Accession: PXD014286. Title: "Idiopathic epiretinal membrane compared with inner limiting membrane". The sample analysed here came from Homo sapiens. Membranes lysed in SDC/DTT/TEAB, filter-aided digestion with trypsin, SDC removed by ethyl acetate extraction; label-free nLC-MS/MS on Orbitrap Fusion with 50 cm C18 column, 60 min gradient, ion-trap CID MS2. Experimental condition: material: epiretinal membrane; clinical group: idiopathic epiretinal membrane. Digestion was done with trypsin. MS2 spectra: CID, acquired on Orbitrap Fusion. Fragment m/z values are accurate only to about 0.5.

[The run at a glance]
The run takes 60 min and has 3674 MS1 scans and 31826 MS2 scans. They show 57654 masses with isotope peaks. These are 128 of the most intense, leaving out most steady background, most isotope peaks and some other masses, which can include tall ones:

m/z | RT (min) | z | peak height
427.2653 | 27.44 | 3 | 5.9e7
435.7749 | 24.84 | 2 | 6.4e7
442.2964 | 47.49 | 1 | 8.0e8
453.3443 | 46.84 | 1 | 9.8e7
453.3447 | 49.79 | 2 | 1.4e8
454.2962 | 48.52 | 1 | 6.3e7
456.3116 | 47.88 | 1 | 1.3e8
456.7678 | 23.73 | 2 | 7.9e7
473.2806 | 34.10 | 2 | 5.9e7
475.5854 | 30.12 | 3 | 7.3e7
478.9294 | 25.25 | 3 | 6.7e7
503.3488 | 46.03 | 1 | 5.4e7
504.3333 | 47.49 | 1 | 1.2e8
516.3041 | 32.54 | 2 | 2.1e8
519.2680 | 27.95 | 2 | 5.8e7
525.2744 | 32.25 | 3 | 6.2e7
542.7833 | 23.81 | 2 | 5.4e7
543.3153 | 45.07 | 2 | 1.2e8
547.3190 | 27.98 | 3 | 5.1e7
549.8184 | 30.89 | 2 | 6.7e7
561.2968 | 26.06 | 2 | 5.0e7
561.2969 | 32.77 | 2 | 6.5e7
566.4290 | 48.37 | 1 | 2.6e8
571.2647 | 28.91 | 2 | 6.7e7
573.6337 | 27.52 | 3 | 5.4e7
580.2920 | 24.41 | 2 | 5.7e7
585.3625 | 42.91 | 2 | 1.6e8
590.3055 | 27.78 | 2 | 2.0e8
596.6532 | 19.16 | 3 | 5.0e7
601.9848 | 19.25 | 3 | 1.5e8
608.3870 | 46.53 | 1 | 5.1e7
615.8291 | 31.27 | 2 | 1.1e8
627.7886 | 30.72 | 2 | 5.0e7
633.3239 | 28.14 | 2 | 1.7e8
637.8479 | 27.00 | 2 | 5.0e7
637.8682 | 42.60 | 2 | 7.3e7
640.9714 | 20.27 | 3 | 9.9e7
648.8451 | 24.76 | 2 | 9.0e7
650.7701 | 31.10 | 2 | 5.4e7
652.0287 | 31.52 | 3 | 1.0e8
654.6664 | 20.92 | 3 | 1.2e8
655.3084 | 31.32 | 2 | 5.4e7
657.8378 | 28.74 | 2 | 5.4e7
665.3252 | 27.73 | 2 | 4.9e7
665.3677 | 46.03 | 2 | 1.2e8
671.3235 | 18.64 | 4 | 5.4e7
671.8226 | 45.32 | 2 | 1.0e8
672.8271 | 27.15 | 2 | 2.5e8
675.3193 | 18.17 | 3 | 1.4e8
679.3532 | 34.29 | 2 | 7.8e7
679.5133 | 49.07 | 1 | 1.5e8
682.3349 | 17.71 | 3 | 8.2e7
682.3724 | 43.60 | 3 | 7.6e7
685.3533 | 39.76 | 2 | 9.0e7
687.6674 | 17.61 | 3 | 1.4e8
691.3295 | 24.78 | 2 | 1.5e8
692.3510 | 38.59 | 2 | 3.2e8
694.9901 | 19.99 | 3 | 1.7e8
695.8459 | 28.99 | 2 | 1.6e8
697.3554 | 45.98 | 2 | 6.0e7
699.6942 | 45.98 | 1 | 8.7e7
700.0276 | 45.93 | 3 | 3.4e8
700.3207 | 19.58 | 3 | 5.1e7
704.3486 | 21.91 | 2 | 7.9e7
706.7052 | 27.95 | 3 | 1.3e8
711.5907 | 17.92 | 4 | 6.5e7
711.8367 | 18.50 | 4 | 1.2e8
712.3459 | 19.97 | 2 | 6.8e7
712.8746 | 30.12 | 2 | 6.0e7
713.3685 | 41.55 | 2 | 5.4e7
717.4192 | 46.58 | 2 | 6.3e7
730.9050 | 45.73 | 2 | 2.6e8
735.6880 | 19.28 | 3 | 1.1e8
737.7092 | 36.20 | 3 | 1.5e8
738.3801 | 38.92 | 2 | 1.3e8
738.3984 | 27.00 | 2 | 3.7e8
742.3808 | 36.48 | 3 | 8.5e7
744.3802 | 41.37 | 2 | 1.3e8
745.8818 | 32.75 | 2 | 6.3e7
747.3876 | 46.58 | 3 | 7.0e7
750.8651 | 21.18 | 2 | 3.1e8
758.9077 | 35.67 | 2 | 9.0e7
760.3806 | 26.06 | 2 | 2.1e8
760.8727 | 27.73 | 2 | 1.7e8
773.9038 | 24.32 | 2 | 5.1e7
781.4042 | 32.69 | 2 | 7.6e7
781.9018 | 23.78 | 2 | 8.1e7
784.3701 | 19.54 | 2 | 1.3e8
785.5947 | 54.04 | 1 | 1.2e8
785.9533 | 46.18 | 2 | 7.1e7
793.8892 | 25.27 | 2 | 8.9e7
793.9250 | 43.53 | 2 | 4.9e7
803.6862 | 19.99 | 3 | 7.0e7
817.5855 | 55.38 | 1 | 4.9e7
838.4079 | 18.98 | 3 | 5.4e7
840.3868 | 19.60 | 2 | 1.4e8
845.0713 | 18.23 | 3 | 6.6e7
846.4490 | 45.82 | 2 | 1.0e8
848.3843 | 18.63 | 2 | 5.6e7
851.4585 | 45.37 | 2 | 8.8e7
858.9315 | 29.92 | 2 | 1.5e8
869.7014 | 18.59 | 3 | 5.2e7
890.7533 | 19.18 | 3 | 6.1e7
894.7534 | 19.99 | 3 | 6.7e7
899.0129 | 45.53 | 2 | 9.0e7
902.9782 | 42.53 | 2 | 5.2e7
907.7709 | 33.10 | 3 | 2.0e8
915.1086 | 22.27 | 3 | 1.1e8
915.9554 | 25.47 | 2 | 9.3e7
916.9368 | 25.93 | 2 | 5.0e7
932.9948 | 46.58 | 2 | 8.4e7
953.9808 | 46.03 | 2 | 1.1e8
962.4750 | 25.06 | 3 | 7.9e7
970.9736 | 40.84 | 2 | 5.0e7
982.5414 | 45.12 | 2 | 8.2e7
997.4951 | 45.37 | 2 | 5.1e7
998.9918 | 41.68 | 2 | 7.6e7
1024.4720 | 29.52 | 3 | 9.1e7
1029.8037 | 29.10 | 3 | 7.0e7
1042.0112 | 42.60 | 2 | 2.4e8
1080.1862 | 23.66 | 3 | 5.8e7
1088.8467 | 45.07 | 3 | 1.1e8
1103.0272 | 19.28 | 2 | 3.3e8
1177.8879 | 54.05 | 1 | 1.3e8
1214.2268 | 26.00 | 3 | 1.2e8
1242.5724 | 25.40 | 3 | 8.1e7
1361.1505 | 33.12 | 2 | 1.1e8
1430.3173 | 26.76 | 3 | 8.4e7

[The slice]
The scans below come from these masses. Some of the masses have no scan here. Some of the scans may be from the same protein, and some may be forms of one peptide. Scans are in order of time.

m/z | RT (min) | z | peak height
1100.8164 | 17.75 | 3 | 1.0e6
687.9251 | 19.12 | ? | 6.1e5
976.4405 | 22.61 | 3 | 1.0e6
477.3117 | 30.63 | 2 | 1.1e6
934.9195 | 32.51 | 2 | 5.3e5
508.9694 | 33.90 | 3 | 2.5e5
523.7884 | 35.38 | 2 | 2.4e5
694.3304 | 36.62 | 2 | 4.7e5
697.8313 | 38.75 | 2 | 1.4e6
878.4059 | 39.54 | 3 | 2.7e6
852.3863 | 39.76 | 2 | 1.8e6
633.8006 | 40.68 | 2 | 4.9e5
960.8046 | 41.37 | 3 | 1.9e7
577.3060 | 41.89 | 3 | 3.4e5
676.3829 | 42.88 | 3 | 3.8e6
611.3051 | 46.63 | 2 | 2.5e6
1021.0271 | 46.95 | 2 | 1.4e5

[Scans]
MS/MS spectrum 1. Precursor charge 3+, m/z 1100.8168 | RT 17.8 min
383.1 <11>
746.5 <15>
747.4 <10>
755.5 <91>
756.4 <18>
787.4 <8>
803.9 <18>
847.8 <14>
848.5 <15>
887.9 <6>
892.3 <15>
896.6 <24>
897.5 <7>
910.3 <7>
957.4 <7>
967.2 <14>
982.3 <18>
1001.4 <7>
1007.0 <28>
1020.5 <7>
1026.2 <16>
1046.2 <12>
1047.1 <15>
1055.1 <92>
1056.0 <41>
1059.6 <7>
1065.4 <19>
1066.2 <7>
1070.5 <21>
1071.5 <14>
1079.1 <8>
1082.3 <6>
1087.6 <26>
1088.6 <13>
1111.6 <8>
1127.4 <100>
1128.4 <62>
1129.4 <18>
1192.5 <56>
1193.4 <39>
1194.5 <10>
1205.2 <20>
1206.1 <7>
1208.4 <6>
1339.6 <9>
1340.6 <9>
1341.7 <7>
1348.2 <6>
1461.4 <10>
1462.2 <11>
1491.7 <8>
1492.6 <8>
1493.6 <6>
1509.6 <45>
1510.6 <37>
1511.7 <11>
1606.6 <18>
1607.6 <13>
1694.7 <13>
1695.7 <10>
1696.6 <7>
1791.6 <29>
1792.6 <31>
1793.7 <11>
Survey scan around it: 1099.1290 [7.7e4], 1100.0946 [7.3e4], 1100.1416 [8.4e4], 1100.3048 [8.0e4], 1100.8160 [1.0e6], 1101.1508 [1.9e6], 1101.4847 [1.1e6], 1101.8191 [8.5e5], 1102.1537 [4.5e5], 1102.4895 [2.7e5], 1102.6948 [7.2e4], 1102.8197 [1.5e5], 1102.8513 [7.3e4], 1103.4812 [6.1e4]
What each peak is: y8 = 787.4, y10 = 957.4, y11 = 1070.5, y12 = 1127.4, y14 = 1339.6, y16 = 1509.6, y16++ = 755.5, y18 = 1694.7, y18++ = 847.8, y22++ = 1055.1, y25++ = 1205.2, y31++ = 1461.4, y32+++ = 1007.0, b11 = 892.3, b12 = 1020.5, b14 = 1192.5, b17++ = 746.5, b18 = 1606.6, b20 = 1791.6, b24++ = 1087.6, y16-NH3 = 1492.6, b33-H2O++ = 1462.2, b18++ or y25+++ = 803.9, b20++ or y19-H2O++ = 896.6, b17 or y16-H2O = 1491.7, y11 isotope = 1071.5, y12 isotope = 1128.4, b14 isotope = 1193.4, y14 isotope = 1340.6, y16-NH3 isotope = 1493.6, y16 isotope = 1510.6, b18 isotope = 1607.6, y18 isotope = 1695.7, b20 isotope = 1792.6
Rank 1: GPAGPP[+15.9949]GGP[+15.9949]GDKGDP[+15.9949]GEDGQP[+15.9949]GPDGP[+15.9949]P[+15.9949]GPAGTTGQR - 30%; or none of these - 70%

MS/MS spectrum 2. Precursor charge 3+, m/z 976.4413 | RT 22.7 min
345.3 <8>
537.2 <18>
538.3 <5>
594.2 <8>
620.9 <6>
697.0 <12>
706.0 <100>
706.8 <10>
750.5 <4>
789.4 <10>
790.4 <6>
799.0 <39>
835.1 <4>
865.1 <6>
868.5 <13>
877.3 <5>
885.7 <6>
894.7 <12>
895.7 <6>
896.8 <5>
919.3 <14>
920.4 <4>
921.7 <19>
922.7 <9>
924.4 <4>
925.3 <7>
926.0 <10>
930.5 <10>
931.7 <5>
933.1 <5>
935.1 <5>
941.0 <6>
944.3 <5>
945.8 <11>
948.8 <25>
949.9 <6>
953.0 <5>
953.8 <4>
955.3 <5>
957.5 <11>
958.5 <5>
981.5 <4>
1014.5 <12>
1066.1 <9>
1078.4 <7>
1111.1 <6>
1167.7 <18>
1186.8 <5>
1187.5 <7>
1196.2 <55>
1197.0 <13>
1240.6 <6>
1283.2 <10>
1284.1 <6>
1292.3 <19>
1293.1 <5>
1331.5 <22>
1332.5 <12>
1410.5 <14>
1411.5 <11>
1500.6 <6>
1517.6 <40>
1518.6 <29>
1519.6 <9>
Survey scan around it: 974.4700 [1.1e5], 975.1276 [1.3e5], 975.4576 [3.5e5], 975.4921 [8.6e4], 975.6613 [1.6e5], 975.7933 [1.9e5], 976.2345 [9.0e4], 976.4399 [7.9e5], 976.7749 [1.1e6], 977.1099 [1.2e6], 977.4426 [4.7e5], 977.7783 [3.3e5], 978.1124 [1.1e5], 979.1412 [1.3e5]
What each peak is: y3 = 345.3, y8 = 789.4, y11 = 1014.5, y13 = 1240.6, y13++ = 620.9, y15 = 1410.5, y15++ = 706.0, y17++ = 799.0, y20++ = 925.3, y24++ = 1111.1, y25++ = 1167.7, y26++ = 1196.2, b6 = 537.2, b7 = 594.2, b10 = 877.3, b12 = 1078.4, b15 = 1331.5, b17 = 1517.6, b29++ = 1292.3, b17-NH3 = 1500.6, b29-H2O++ = 1283.2, b21++ or y10 = 957.5, b6 isotope = 538.3, y8 isotope = 790.4, b15 isotope = 1332.5, y15 isotope = 1411.5, b17 isotope = 1518.6
Rank 1: GPP[+15.9949]GP[+15.9949]VGP[+15.9949]P[+15.9949]GSNGPVGEP[+15.9949]GPEGPAGNDGTP[+15.9949]GR - 20%; or GP[+15.9949]P[+15.9949]GPVGP[+15.9949]P[+15.9949]GSNGPVGEP[+15.9949]GPEGPAGNDGTP[+15.9949]GR - 20%; or none of these - 60%
The peaks do not settle the modification site.

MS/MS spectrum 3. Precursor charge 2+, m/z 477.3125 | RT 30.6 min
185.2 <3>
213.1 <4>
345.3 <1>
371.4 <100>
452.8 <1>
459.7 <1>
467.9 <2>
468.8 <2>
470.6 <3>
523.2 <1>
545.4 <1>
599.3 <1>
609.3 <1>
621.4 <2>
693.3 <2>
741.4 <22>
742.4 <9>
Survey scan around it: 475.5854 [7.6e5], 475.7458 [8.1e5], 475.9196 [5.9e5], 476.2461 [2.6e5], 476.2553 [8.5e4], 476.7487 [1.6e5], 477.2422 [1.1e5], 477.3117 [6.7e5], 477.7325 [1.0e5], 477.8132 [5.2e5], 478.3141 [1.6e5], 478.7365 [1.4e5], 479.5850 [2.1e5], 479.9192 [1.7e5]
What each peak is: y7 = 741.4, y7++ = 371.4, b2 = 213.1, a2 = 185.2, y7 isotope = 742.4
Rank 1: LVPVVTGIR - 70%; or none of these - 30%

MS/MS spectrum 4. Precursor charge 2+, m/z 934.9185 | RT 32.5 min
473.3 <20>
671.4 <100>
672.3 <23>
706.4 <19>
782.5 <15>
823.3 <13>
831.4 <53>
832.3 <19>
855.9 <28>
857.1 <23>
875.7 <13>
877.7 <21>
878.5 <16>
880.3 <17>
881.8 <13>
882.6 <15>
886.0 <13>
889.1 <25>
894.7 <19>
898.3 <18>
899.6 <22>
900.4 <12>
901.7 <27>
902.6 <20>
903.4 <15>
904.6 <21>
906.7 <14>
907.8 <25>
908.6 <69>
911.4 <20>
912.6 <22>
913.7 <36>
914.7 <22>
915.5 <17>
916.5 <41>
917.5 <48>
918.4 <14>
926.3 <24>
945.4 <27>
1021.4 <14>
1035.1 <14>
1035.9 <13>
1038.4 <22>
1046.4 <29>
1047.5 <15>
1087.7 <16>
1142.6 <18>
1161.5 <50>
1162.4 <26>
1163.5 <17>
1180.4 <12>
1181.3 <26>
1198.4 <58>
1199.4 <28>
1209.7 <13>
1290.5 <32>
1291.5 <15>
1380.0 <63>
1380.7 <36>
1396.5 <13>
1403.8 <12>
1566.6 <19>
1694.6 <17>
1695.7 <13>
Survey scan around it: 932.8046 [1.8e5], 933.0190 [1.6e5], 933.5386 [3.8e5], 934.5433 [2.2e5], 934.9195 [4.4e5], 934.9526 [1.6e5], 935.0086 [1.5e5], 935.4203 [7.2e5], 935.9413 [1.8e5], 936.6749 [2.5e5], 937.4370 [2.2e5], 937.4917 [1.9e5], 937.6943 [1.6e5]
What each peak is: y4 = 473.3, y6 = 671.4, y7 = 831.4, y8 = 945.4, y9 = 1046.4, y10 = 1161.5, y11 = 1290.5, y12 = 1403.8, y13++ = 782.5, y14++ = 855.9, y15++ = 899.6, b7 = 823.3, b9 = 1038.4, b10 = 1198.4, b12 = 1396.5, b14 = 1566.6, b15 = 1694.6, b9-NH3 = 1021.4, b10-H2O = 1180.4, b10-NH3 = 1181.3, y6 isotope = 672.3, y7 isotope = 832.3, y9 isotope = 1047.5, y10 isotope = 1162.4, b10 isotope = 1199.4, y11 isotope = 1291.5, b15 isotope = 1695.7
Rank 1: ASFC[+57.0215]LEDTNC[+57.0215]PTGLQR - 99%

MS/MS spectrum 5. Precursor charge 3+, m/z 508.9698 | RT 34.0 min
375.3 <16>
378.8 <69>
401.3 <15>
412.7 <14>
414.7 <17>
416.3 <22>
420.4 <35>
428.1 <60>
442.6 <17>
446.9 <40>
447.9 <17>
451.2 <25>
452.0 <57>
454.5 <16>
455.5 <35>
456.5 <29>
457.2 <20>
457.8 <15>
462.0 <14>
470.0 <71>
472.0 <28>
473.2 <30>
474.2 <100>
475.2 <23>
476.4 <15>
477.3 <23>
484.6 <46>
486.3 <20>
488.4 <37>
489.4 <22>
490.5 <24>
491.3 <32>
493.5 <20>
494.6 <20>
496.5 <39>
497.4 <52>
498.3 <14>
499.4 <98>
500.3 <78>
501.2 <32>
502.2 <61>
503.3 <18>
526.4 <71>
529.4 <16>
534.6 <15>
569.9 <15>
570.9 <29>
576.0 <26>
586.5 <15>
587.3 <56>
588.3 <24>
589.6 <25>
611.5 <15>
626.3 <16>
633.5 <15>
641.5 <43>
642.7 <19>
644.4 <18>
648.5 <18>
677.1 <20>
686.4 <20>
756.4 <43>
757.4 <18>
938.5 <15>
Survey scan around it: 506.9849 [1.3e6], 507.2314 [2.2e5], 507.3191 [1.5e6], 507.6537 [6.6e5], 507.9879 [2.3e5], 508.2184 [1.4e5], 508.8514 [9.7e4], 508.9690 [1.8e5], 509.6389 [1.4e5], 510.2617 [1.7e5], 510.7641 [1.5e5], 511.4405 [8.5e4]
What each peak is: y3 = 375.3, y4 = 474.2, y5 = 587.3, y6 = 686.4, b7++ = 420.4, b8 = 938.5, b8++ = 470.0, b9++ = 526.4, b10++ = 576.0, y4-NH3 = 457.2, y4 isotope = 475.2, y5 isotope = 588.3
Rank 1: LQHLYALVLVNNK - 98%

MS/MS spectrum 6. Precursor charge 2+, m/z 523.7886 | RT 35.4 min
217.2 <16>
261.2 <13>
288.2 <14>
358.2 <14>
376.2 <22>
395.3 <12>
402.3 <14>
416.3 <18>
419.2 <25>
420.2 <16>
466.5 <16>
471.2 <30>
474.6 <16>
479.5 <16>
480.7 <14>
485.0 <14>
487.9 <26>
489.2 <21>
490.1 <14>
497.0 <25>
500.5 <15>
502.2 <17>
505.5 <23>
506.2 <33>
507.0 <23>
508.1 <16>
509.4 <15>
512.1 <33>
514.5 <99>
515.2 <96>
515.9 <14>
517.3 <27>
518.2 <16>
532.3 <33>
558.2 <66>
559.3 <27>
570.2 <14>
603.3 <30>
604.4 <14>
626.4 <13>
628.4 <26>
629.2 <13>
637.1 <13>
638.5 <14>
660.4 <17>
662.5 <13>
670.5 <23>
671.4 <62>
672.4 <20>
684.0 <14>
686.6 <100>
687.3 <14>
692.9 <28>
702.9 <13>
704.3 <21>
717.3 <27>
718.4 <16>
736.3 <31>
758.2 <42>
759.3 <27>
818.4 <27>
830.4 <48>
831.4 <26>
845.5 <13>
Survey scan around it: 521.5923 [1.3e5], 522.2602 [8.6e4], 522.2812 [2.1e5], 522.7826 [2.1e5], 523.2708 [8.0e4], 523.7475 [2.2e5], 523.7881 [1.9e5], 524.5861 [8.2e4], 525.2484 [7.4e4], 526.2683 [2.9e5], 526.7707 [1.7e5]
What each peak is: y2 = 288.2, y3 = 419.2, y4 = 532.3, y5 = 603.3, y6 = 717.3, y7 = 830.4, b2 = 217.2, precursor-H2O++ = 514.5, y5 isotope = 604.4, y6 isotope = 718.4, y7 isotope = 831.4
Rank 1: SELNALMLR - 99%

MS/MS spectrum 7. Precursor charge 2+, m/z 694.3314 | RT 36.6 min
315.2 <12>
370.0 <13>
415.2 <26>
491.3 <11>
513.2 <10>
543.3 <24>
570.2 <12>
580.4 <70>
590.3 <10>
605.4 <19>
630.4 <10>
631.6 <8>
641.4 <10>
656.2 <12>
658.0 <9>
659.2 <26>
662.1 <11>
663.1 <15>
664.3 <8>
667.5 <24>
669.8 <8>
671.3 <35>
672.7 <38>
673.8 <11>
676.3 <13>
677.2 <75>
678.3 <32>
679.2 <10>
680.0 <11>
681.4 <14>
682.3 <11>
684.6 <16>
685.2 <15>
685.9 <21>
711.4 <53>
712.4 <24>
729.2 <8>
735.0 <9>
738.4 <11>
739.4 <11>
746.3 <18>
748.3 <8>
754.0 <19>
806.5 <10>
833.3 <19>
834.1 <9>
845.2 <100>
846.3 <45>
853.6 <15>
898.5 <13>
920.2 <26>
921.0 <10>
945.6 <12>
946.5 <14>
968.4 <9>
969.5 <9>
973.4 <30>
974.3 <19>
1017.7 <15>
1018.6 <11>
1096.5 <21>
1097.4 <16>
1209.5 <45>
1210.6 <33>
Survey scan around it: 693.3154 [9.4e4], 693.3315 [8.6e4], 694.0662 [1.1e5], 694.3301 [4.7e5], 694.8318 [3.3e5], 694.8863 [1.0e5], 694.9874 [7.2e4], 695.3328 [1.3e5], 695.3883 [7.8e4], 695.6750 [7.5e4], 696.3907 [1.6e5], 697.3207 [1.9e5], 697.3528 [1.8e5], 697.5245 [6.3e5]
What each peak is: y5 = 677.2, y6 = 748.3, y7 = 845.2, y8 = 973.4, b3 = 415.2, b4 = 543.3, b6 = 711.4, b8 = 968.4, b9 = 1096.5, b10 = 1209.5, y9++ or y4 = 580.4, precursor-H2O++ = 685.2, y5 isotope = 678.3, b6 isotope = 712.4, y7 isotope = 846.3, y8 isotope = 974.3, b9 isotope = 1097.4, b10 isotope = 1210.6
Rank 1: DIWKPAPC[+57.0215]QIC[+57.0215] - 99%

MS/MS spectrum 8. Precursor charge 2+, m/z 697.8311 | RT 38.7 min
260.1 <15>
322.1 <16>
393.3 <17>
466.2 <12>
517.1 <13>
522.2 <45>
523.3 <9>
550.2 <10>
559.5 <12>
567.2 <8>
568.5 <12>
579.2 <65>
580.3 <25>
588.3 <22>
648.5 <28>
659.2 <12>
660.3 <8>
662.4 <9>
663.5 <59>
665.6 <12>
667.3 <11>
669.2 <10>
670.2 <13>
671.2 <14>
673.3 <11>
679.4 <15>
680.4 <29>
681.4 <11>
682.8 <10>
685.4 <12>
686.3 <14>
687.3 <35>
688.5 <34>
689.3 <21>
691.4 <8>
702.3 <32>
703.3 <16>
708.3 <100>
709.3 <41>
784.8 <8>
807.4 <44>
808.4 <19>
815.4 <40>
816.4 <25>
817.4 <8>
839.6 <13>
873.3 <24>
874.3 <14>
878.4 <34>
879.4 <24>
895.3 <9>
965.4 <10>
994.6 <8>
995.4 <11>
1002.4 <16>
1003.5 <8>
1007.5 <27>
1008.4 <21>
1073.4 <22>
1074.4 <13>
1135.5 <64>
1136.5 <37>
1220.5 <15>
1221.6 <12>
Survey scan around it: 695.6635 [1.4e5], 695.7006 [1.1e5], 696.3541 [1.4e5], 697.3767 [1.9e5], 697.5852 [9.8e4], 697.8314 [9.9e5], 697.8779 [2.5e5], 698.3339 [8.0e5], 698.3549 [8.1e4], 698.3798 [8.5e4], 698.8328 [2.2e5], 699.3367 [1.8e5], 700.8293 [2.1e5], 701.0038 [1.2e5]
What each peak is: y2 = 322.1, y3 = 393.3, y4 = 522.2, y5 = 708.3, y6 = 807.4, y7 = 878.4, y8 = 1007.5, y9 = 1135.5, y9++ = 568.5, y10++ = 648.5, b2 = 260.1, b4 = 517.1, b5 = 588.3, b6 = 687.3, b7 = 873.3, b8 = 1002.4, b9 = 1073.4, b10 = 1220.5, b6-H2O = 669.2, b6-NH3 = 670.2, y4 isotope = 523.3, y5 isotope = 709.3, y6 isotope = 808.4, b7 isotope = 874.3, y7 isotope = 879.4, b8 isotope = 1003.5, y8 isotope = 1008.4, b9 isotope = 1074.4, y9 isotope = 1136.5, b10 isotope = 1221.6
Rank 1: VC[+57.0215]QEAVWEAFR - 99%

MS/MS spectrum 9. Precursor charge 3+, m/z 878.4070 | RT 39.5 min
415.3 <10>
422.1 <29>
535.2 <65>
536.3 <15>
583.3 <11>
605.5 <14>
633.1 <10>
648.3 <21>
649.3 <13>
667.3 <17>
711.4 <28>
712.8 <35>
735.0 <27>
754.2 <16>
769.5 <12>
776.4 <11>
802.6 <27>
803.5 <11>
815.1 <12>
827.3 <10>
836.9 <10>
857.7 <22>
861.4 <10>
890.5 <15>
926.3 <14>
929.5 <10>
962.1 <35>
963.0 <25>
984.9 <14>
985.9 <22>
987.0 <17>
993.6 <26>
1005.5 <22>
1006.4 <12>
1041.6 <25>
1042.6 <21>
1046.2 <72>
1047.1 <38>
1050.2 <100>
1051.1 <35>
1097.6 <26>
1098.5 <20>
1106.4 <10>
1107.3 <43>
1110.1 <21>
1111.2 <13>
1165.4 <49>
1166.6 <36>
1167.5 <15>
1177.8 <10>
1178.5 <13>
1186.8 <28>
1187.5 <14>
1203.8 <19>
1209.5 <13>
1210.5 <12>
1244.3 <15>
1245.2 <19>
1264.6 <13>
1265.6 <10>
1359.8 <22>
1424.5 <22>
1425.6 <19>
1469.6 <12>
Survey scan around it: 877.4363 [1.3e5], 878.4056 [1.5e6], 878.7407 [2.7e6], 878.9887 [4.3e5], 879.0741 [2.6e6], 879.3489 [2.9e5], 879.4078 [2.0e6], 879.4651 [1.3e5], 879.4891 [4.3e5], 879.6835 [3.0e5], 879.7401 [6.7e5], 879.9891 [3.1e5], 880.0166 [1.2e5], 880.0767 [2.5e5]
Compared with scan 7, the neutral mass is about 1245.55 Da heavier. The peaks in common include scan 7's b3, b6 and b10.
What each peak is: y3 = 422.1, y4 = 535.2, y5 = 648.3, y7 = 776.4, y8 = 890.5, y9 = 1005.5, y10 = 1165.4, y10++ = 583.3, y11 = 1264.6, y11++ = 633.1, y12 = 1424.5, y12++ = 712.8, y13++ = 769.5, y16++ = 962.1, y18++ = 1046.2, y19++ = 1110.1, y20+++ = 802.6, b3 = 415.3, b6 = 711.4, b10 = 1209.5, b10++ = 605.5, b12++ = 735.0, b13++ = 815.1, b15++ = 929.5, b17++ = 993.6, b18++ = 1050.2, b19++ = 1106.4, b20++ = 1186.8, b21++ = 1244.3, b19-H2O++ = 1097.6, y4 isotope = 536.3, y9 isotope = 1006.4, y10 isotope = 1166.6, b10 isotope = 1210.5, y11 isotope = 1265.6, y12 isotope = 1425.6
Rank 1: DIWKPAPC[+57.0215]QIC[+57.0215]VC[+57.0215]DNGAILC[+57.0215]DK - 99%

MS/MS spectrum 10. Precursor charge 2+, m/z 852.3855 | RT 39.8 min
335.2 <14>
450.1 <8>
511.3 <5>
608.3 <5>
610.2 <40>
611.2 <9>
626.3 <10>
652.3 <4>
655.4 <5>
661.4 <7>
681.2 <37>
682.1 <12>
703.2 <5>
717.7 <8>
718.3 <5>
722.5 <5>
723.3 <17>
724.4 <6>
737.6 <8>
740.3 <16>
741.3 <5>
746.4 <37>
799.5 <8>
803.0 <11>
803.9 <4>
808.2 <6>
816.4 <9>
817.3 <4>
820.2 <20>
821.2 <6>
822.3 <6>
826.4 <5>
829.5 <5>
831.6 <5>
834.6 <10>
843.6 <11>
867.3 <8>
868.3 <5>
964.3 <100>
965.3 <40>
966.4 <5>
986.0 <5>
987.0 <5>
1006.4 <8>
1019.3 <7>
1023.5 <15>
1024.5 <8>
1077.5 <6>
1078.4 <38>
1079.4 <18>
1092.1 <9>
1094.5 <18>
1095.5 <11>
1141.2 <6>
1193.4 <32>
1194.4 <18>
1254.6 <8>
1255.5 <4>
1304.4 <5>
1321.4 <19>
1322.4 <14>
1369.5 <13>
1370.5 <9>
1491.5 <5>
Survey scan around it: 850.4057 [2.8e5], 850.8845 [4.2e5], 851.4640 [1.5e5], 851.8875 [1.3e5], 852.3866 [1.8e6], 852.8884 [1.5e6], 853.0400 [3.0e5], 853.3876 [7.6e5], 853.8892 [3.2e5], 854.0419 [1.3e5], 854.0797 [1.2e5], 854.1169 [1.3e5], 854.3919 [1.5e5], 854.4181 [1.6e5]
What each peak is: y2 = 335.2, y3 = 450.1, y4 = 610.2, y5 = 681.2, y6 = 867.3, y7 = 964.3, y8 = 1078.4, y9 = 1193.4, y10 = 1321.4, y10++ = 661.4, y11++ = 717.7, y12 = 1491.5, y12++ = 746.4, y13++ = 803.0, b5 = 511.3, b6 = 626.3, b7 = 740.3, b9 = 1023.5, b10 = 1094.5, b11 = 1254.6, b12 = 1369.5, y10-NH3 = 1304.4, y10-H2O++ = 652.3, b6-H2O = 608.3, b7-NH3 = 723.3, b9-NH3 = 1006.4, b10-NH3 = 1077.5, precursor-H2O++ = 843.6, y4 isotope = 611.2, y5 isotope = 682.1, b7-NH3 isotope = 724.4, b7 isotope = 741.3, y6 isotope = 868.3, y7 isotope = 965.3, b9 isotope = 1024.5, y8 isotope = 1079.4, b10 isotope = 1095.5, y9 isotope = 1194.4, b11 isotope = 1255.5, y10 isotope = 1322.4, b12 isotope = 1370.5
Rank 1: VLGLQDNPWAC[+57.0215]DC[+57.0215]R - 99%

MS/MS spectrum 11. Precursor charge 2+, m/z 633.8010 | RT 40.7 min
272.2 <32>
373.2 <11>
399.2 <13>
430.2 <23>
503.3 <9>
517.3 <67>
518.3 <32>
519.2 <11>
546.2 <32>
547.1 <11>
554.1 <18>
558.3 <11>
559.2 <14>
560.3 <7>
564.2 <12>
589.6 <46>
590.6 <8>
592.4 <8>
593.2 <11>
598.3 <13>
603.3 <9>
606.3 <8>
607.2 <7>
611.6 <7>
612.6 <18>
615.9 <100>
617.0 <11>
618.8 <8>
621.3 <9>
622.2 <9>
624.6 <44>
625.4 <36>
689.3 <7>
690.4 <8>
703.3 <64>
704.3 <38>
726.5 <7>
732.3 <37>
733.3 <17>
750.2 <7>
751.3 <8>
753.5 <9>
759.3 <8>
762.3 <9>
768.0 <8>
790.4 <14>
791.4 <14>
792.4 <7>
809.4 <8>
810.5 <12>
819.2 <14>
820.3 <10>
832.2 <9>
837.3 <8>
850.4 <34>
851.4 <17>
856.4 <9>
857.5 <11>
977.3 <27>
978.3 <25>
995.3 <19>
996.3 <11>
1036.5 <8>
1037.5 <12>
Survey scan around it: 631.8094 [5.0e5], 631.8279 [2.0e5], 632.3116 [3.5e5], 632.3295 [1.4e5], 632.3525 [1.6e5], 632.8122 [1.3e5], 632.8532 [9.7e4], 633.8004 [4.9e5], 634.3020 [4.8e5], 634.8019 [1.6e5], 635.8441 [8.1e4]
What each peak is: y2 = 272.2, y3 = 373.2, y4 = 430.2, y5 = 517.3, y6 = 703.3, y7 = 850.4, y8 = 1036.5, b4 = 564.2, b5 = 750.2, b6 = 837.3, b8 = 995.3, b3-H2O = 399.2, b4-H2O = 546.2, b5-H2O = 732.3, b8-H2O = 977.3, precursor-H2O++ = 624.6, b4-H2O isotope = 547.1, y6 isotope = 704.3, b5-H2O isotope = 733.3, y7 isotope = 851.4, b8 isotope = 996.3
Rank 1: ETWFWSGTPR - 99%

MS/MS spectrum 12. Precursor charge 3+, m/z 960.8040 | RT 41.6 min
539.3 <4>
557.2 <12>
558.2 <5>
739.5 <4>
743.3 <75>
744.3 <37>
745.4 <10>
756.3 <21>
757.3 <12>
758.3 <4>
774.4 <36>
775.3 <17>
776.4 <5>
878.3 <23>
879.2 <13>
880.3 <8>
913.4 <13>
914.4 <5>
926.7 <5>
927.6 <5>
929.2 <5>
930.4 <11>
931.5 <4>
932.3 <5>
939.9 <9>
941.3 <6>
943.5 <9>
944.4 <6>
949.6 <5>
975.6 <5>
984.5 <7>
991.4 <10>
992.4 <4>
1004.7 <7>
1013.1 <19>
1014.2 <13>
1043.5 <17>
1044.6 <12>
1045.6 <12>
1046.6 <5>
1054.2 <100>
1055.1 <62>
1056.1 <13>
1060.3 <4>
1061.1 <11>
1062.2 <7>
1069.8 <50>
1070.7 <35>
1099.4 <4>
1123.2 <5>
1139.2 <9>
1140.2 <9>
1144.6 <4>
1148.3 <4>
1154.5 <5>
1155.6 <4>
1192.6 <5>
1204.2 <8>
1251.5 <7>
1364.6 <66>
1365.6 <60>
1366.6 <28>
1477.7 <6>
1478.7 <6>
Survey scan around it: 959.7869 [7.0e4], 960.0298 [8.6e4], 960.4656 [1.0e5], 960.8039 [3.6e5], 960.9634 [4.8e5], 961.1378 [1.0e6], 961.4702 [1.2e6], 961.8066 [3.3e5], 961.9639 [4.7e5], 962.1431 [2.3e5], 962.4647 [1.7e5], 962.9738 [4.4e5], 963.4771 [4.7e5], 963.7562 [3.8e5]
What each peak is: y7 = 743.3, y9 = 913.4, y22++ = 1054.2, y24++ = 1139.2, b8 = 774.4, b22++ = 1013.1, b23++ = 1069.8, b25++ = 1154.5, b8-H2O = 756.3, b16-H2O = 1477.7, b16-NH3 = 1478.7, b16-H2O++ = 739.5, b20-H2O++ = 939.9, b21-H2O++ = 975.6, y7 isotope = 744.3, b8-H2O isotope = 757.3, b8 isotope = 775.3, y9 isotope = 914.4
Rank 1: GFTGLQGLP[+15.9949]GP[+15.9949]P[+15.9949]GPNGEQGSAGIP[+15.9949]GPFGPR - 20%; or GFTGLQGLP[+15.9949]GPP[+15.9949]GP[+15.9949]NGEQGSAGIP[+15.9949]GPFGPR - 15%; or none of these - 65%
The peaks do not settle the modification site.

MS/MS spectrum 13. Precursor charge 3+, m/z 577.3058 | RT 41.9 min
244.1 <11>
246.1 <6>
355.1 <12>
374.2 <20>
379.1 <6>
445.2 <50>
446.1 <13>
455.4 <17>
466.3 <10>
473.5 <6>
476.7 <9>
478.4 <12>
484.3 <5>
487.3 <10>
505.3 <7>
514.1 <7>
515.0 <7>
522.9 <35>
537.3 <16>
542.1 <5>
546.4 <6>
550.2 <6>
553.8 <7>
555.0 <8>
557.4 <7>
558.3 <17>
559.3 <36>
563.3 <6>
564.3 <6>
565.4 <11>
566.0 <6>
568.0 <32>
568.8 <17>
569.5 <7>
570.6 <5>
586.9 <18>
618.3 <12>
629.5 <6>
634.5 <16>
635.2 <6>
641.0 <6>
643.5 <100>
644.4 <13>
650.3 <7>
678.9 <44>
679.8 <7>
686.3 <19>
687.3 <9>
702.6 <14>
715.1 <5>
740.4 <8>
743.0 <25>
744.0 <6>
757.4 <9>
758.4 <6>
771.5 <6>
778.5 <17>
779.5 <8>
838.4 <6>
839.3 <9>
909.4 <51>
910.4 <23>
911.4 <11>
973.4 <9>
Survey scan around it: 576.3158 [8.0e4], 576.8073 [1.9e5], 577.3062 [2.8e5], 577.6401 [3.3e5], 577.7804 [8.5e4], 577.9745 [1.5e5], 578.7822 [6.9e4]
What each peak is: y2 = 246.1, y3 = 374.2, y4 = 445.2, y5 = 558.3, y6 = 686.3, y7 = 757.4, y7++ = 379.1, y10++ = 537.3, b8 = 973.4, b8++ = 487.3, b9++ = 522.9, b10++ = 586.9, b11++ = 643.5, b12++ = 678.9, b13++ = 743.0, b8-H2O++ = 478.4, b11-H2O++ = 634.5, b14++ or y14-H2O++ = 778.5, y4 isotope = 446.1, y6 isotope = 687.3, y7 isotope = 758.4
Rank 1: RLDWSDSLAQLAQAR - 99%

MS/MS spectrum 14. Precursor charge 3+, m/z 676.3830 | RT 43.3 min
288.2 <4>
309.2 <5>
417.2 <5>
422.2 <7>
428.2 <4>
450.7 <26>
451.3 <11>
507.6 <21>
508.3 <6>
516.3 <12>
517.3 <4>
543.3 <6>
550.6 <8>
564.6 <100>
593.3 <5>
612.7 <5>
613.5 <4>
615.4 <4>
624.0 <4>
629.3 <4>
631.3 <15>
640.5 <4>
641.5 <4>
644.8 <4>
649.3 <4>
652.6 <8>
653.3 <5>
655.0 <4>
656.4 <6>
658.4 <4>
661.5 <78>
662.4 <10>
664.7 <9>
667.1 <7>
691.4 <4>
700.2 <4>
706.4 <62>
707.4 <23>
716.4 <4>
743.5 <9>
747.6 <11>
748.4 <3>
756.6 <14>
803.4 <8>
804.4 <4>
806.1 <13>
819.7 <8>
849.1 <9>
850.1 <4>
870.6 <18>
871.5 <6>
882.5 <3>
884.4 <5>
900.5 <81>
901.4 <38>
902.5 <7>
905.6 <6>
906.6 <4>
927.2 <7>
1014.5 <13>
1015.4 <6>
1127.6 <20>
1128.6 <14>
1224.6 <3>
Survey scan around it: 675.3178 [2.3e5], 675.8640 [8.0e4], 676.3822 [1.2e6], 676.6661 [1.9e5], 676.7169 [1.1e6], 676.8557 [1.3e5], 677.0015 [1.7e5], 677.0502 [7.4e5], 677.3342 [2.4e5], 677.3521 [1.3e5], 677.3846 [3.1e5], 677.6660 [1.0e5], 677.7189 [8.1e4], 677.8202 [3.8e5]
What each peak is: y2 = 288.2, y3 = 417.2, y4 = 516.3, y5 = 629.3, y6 = 716.4, y12++ = 661.5, b5 = 593.3, b6 = 706.4, b9 = 1014.5, b12++ = 656.4, b14++ = 756.6, b15++ = 806.1, b16++ = 870.6, b14-H2O++ = 747.6, b8++ or y8++ = 450.7, b9++ or y9++ = 507.6, y10++ or b10++ = 564.6, y7 or b7 = 803.4, y8 or b8 = 900.5, y10 or b10 = 1127.6, y4 isotope = 517.3, b6 isotope = 707.4, b9 isotope = 1015.4
Rank 1: NHLVEIPPNLPSSLVELR - 99%

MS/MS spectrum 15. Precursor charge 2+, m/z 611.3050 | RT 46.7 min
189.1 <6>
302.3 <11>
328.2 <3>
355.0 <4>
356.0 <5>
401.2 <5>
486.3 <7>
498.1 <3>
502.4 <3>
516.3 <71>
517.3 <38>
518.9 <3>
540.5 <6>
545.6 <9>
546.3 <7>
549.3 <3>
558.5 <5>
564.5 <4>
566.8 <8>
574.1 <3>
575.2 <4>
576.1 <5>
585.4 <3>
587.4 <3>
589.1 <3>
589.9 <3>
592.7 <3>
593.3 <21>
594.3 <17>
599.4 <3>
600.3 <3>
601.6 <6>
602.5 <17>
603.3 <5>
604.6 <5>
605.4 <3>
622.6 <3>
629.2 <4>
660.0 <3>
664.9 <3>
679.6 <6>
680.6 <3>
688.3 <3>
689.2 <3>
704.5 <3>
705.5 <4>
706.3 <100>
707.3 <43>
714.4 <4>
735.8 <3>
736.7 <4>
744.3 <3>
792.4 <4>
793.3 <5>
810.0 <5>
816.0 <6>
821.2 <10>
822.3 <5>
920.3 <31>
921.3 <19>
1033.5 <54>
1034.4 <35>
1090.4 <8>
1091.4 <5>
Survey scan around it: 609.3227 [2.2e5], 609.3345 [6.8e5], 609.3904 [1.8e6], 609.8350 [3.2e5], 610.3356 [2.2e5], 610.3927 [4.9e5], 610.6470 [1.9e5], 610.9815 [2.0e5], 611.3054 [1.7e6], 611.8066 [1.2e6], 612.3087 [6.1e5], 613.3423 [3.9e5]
What each peak is: y2 = 189.1, y3 = 302.3, y4 = 401.2, y5 = 516.3, y6 = 629.2, y7 = 744.3, b5 = 593.3, b6 = 706.3, b7 = 821.2, b8 = 920.3, b9 = 1033.5, b10 = 1090.4, b5-H2O = 575.2, b5-NH3 = 576.1, b6-H2O = 688.3, precursor-H2O++ = 602.5, b6 isotope = 707.3, b7 isotope = 822.3, b8 isotope = 921.3, b9 isotope = 1034.4, b10 isotope = 1091.4
Rank 1: YGQEDIDVIGL - 99%

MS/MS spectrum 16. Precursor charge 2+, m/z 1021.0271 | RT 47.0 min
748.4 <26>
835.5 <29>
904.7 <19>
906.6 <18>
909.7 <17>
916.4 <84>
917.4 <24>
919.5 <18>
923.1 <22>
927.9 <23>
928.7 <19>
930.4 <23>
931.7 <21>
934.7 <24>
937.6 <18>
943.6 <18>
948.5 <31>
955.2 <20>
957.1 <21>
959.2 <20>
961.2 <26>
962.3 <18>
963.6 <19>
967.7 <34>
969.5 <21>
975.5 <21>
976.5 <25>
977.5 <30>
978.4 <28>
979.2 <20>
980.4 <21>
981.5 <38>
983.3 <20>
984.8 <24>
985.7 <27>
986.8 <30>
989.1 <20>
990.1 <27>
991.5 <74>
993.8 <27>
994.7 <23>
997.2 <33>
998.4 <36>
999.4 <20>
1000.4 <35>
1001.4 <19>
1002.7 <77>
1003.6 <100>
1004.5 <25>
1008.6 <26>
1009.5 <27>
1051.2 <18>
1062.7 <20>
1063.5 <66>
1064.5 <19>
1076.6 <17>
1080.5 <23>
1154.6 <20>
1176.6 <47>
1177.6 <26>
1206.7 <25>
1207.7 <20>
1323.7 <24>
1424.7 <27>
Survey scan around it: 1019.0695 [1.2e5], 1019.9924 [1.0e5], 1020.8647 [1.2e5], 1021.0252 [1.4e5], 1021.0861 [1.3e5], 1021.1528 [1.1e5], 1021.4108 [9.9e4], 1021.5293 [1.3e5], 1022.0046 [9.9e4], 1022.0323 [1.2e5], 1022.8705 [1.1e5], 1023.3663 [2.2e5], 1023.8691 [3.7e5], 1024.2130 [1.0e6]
What each peak is: y6 = 748.4, y7 = 835.5, y8 = 948.5, y9 = 1063.5, y10 = 1176.6, y11 = 1323.7, y12 = 1424.7, b10 = 1206.7, y8-H2O = 930.4, y9 isotope = 1064.5, y10 isotope = 1177.6, b10 isotope = 1207.7
Rank 1: FLENLTFLDLSSNQLMR - 90%

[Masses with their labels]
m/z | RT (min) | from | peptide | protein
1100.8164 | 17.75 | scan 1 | GPAGPP[+15.9949]GGP[+15.9949]GDKGDP[+15.9949]GEDGQP[+15.9949]GPDGP[+15.9949]P[+15.9949]GPAGTTGQR (only a guess) | COL5A2, if the peptide is right
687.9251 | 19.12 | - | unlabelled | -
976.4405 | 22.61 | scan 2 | GPP[+15.9949]GP[+15.9949]VGP[+15.9949]P[+15.9949]GSNGPVGEP[+15.9949]GPEGPAGNDGTP[+15.9949]GR (only a guess) | COL5A2, if the peptide is right
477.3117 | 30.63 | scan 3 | LVPVVTGIR (uncertain) | COL5A2, if the peptide is right
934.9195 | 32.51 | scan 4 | ASFC[+57.0215]LEDTNC[+57.0215]PTGLQR | LOXL4
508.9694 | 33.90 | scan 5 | LQHLYALVLVNNK | BGN
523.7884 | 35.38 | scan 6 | SELNALMLR | LRIT1
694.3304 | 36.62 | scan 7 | DIWKPAPC[+57.0215]QIC[+57.0215] | COL5A2
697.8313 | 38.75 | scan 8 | VC[+57.0215]QEAVWEAFR | IMPG2
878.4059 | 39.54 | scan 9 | DIWKPAPC[+57.0215]QIC[+57.0215]VC[+57.0215]DNGAILC[+57.0215]DK | COL5A2
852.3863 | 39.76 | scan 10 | VLGLQDNPWAC[+57.0215]DC[+57.0215]R | LRIT1
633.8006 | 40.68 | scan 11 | ETWFWSGTPR | LOXL4
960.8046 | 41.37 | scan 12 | GFTGLQGLP[+15.9949]GP[+15.9949]P[+15.9949]GPNGEQGSAGIP[+15.9949]GPFGPR (only a guess) | COL5A2, if the peptide is right
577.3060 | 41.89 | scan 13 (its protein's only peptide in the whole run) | RLDWSDSLAQLAQAR | CLEC18A (or a close relative) (rests on one peptide)
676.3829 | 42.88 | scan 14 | NHLVEIPPNLPSSLVELR | BGN
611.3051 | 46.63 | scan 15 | YGQEDIDVIGL | SAG
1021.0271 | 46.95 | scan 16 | FLENLTFLDLSSNQLMR | LRIT1

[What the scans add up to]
- Scans 4 and 11: 2 peptides of Lysyl oxidase homolog 4 (LOXL4, Q96JB6). These scans cover residues 477-486 and 639-654 of its 756 residues.
- Scans 5 and 14: 2 peptides of Biglycan (BGN, P21810). These scans cover residues 113-125 and 148-165 of its 368 residues.
- Scans 6, 10 and 16: 3 peptides of Leucine-rich repeat, immunoglobulin-like domain and transmembrane domain-containing protein 1 (LRIT1, Q9P2V4). These scans cover residues 96-104, 153-169 and 195-208 of its 623 residues.
- Scans 7 and 9: 2 peptides of Collagen alpha-2(V) chain (COL5A2, P05997). These scans cover residues 52-73 of its 1499 residues. Scans 1, 2, 3 and 12 may belong here too.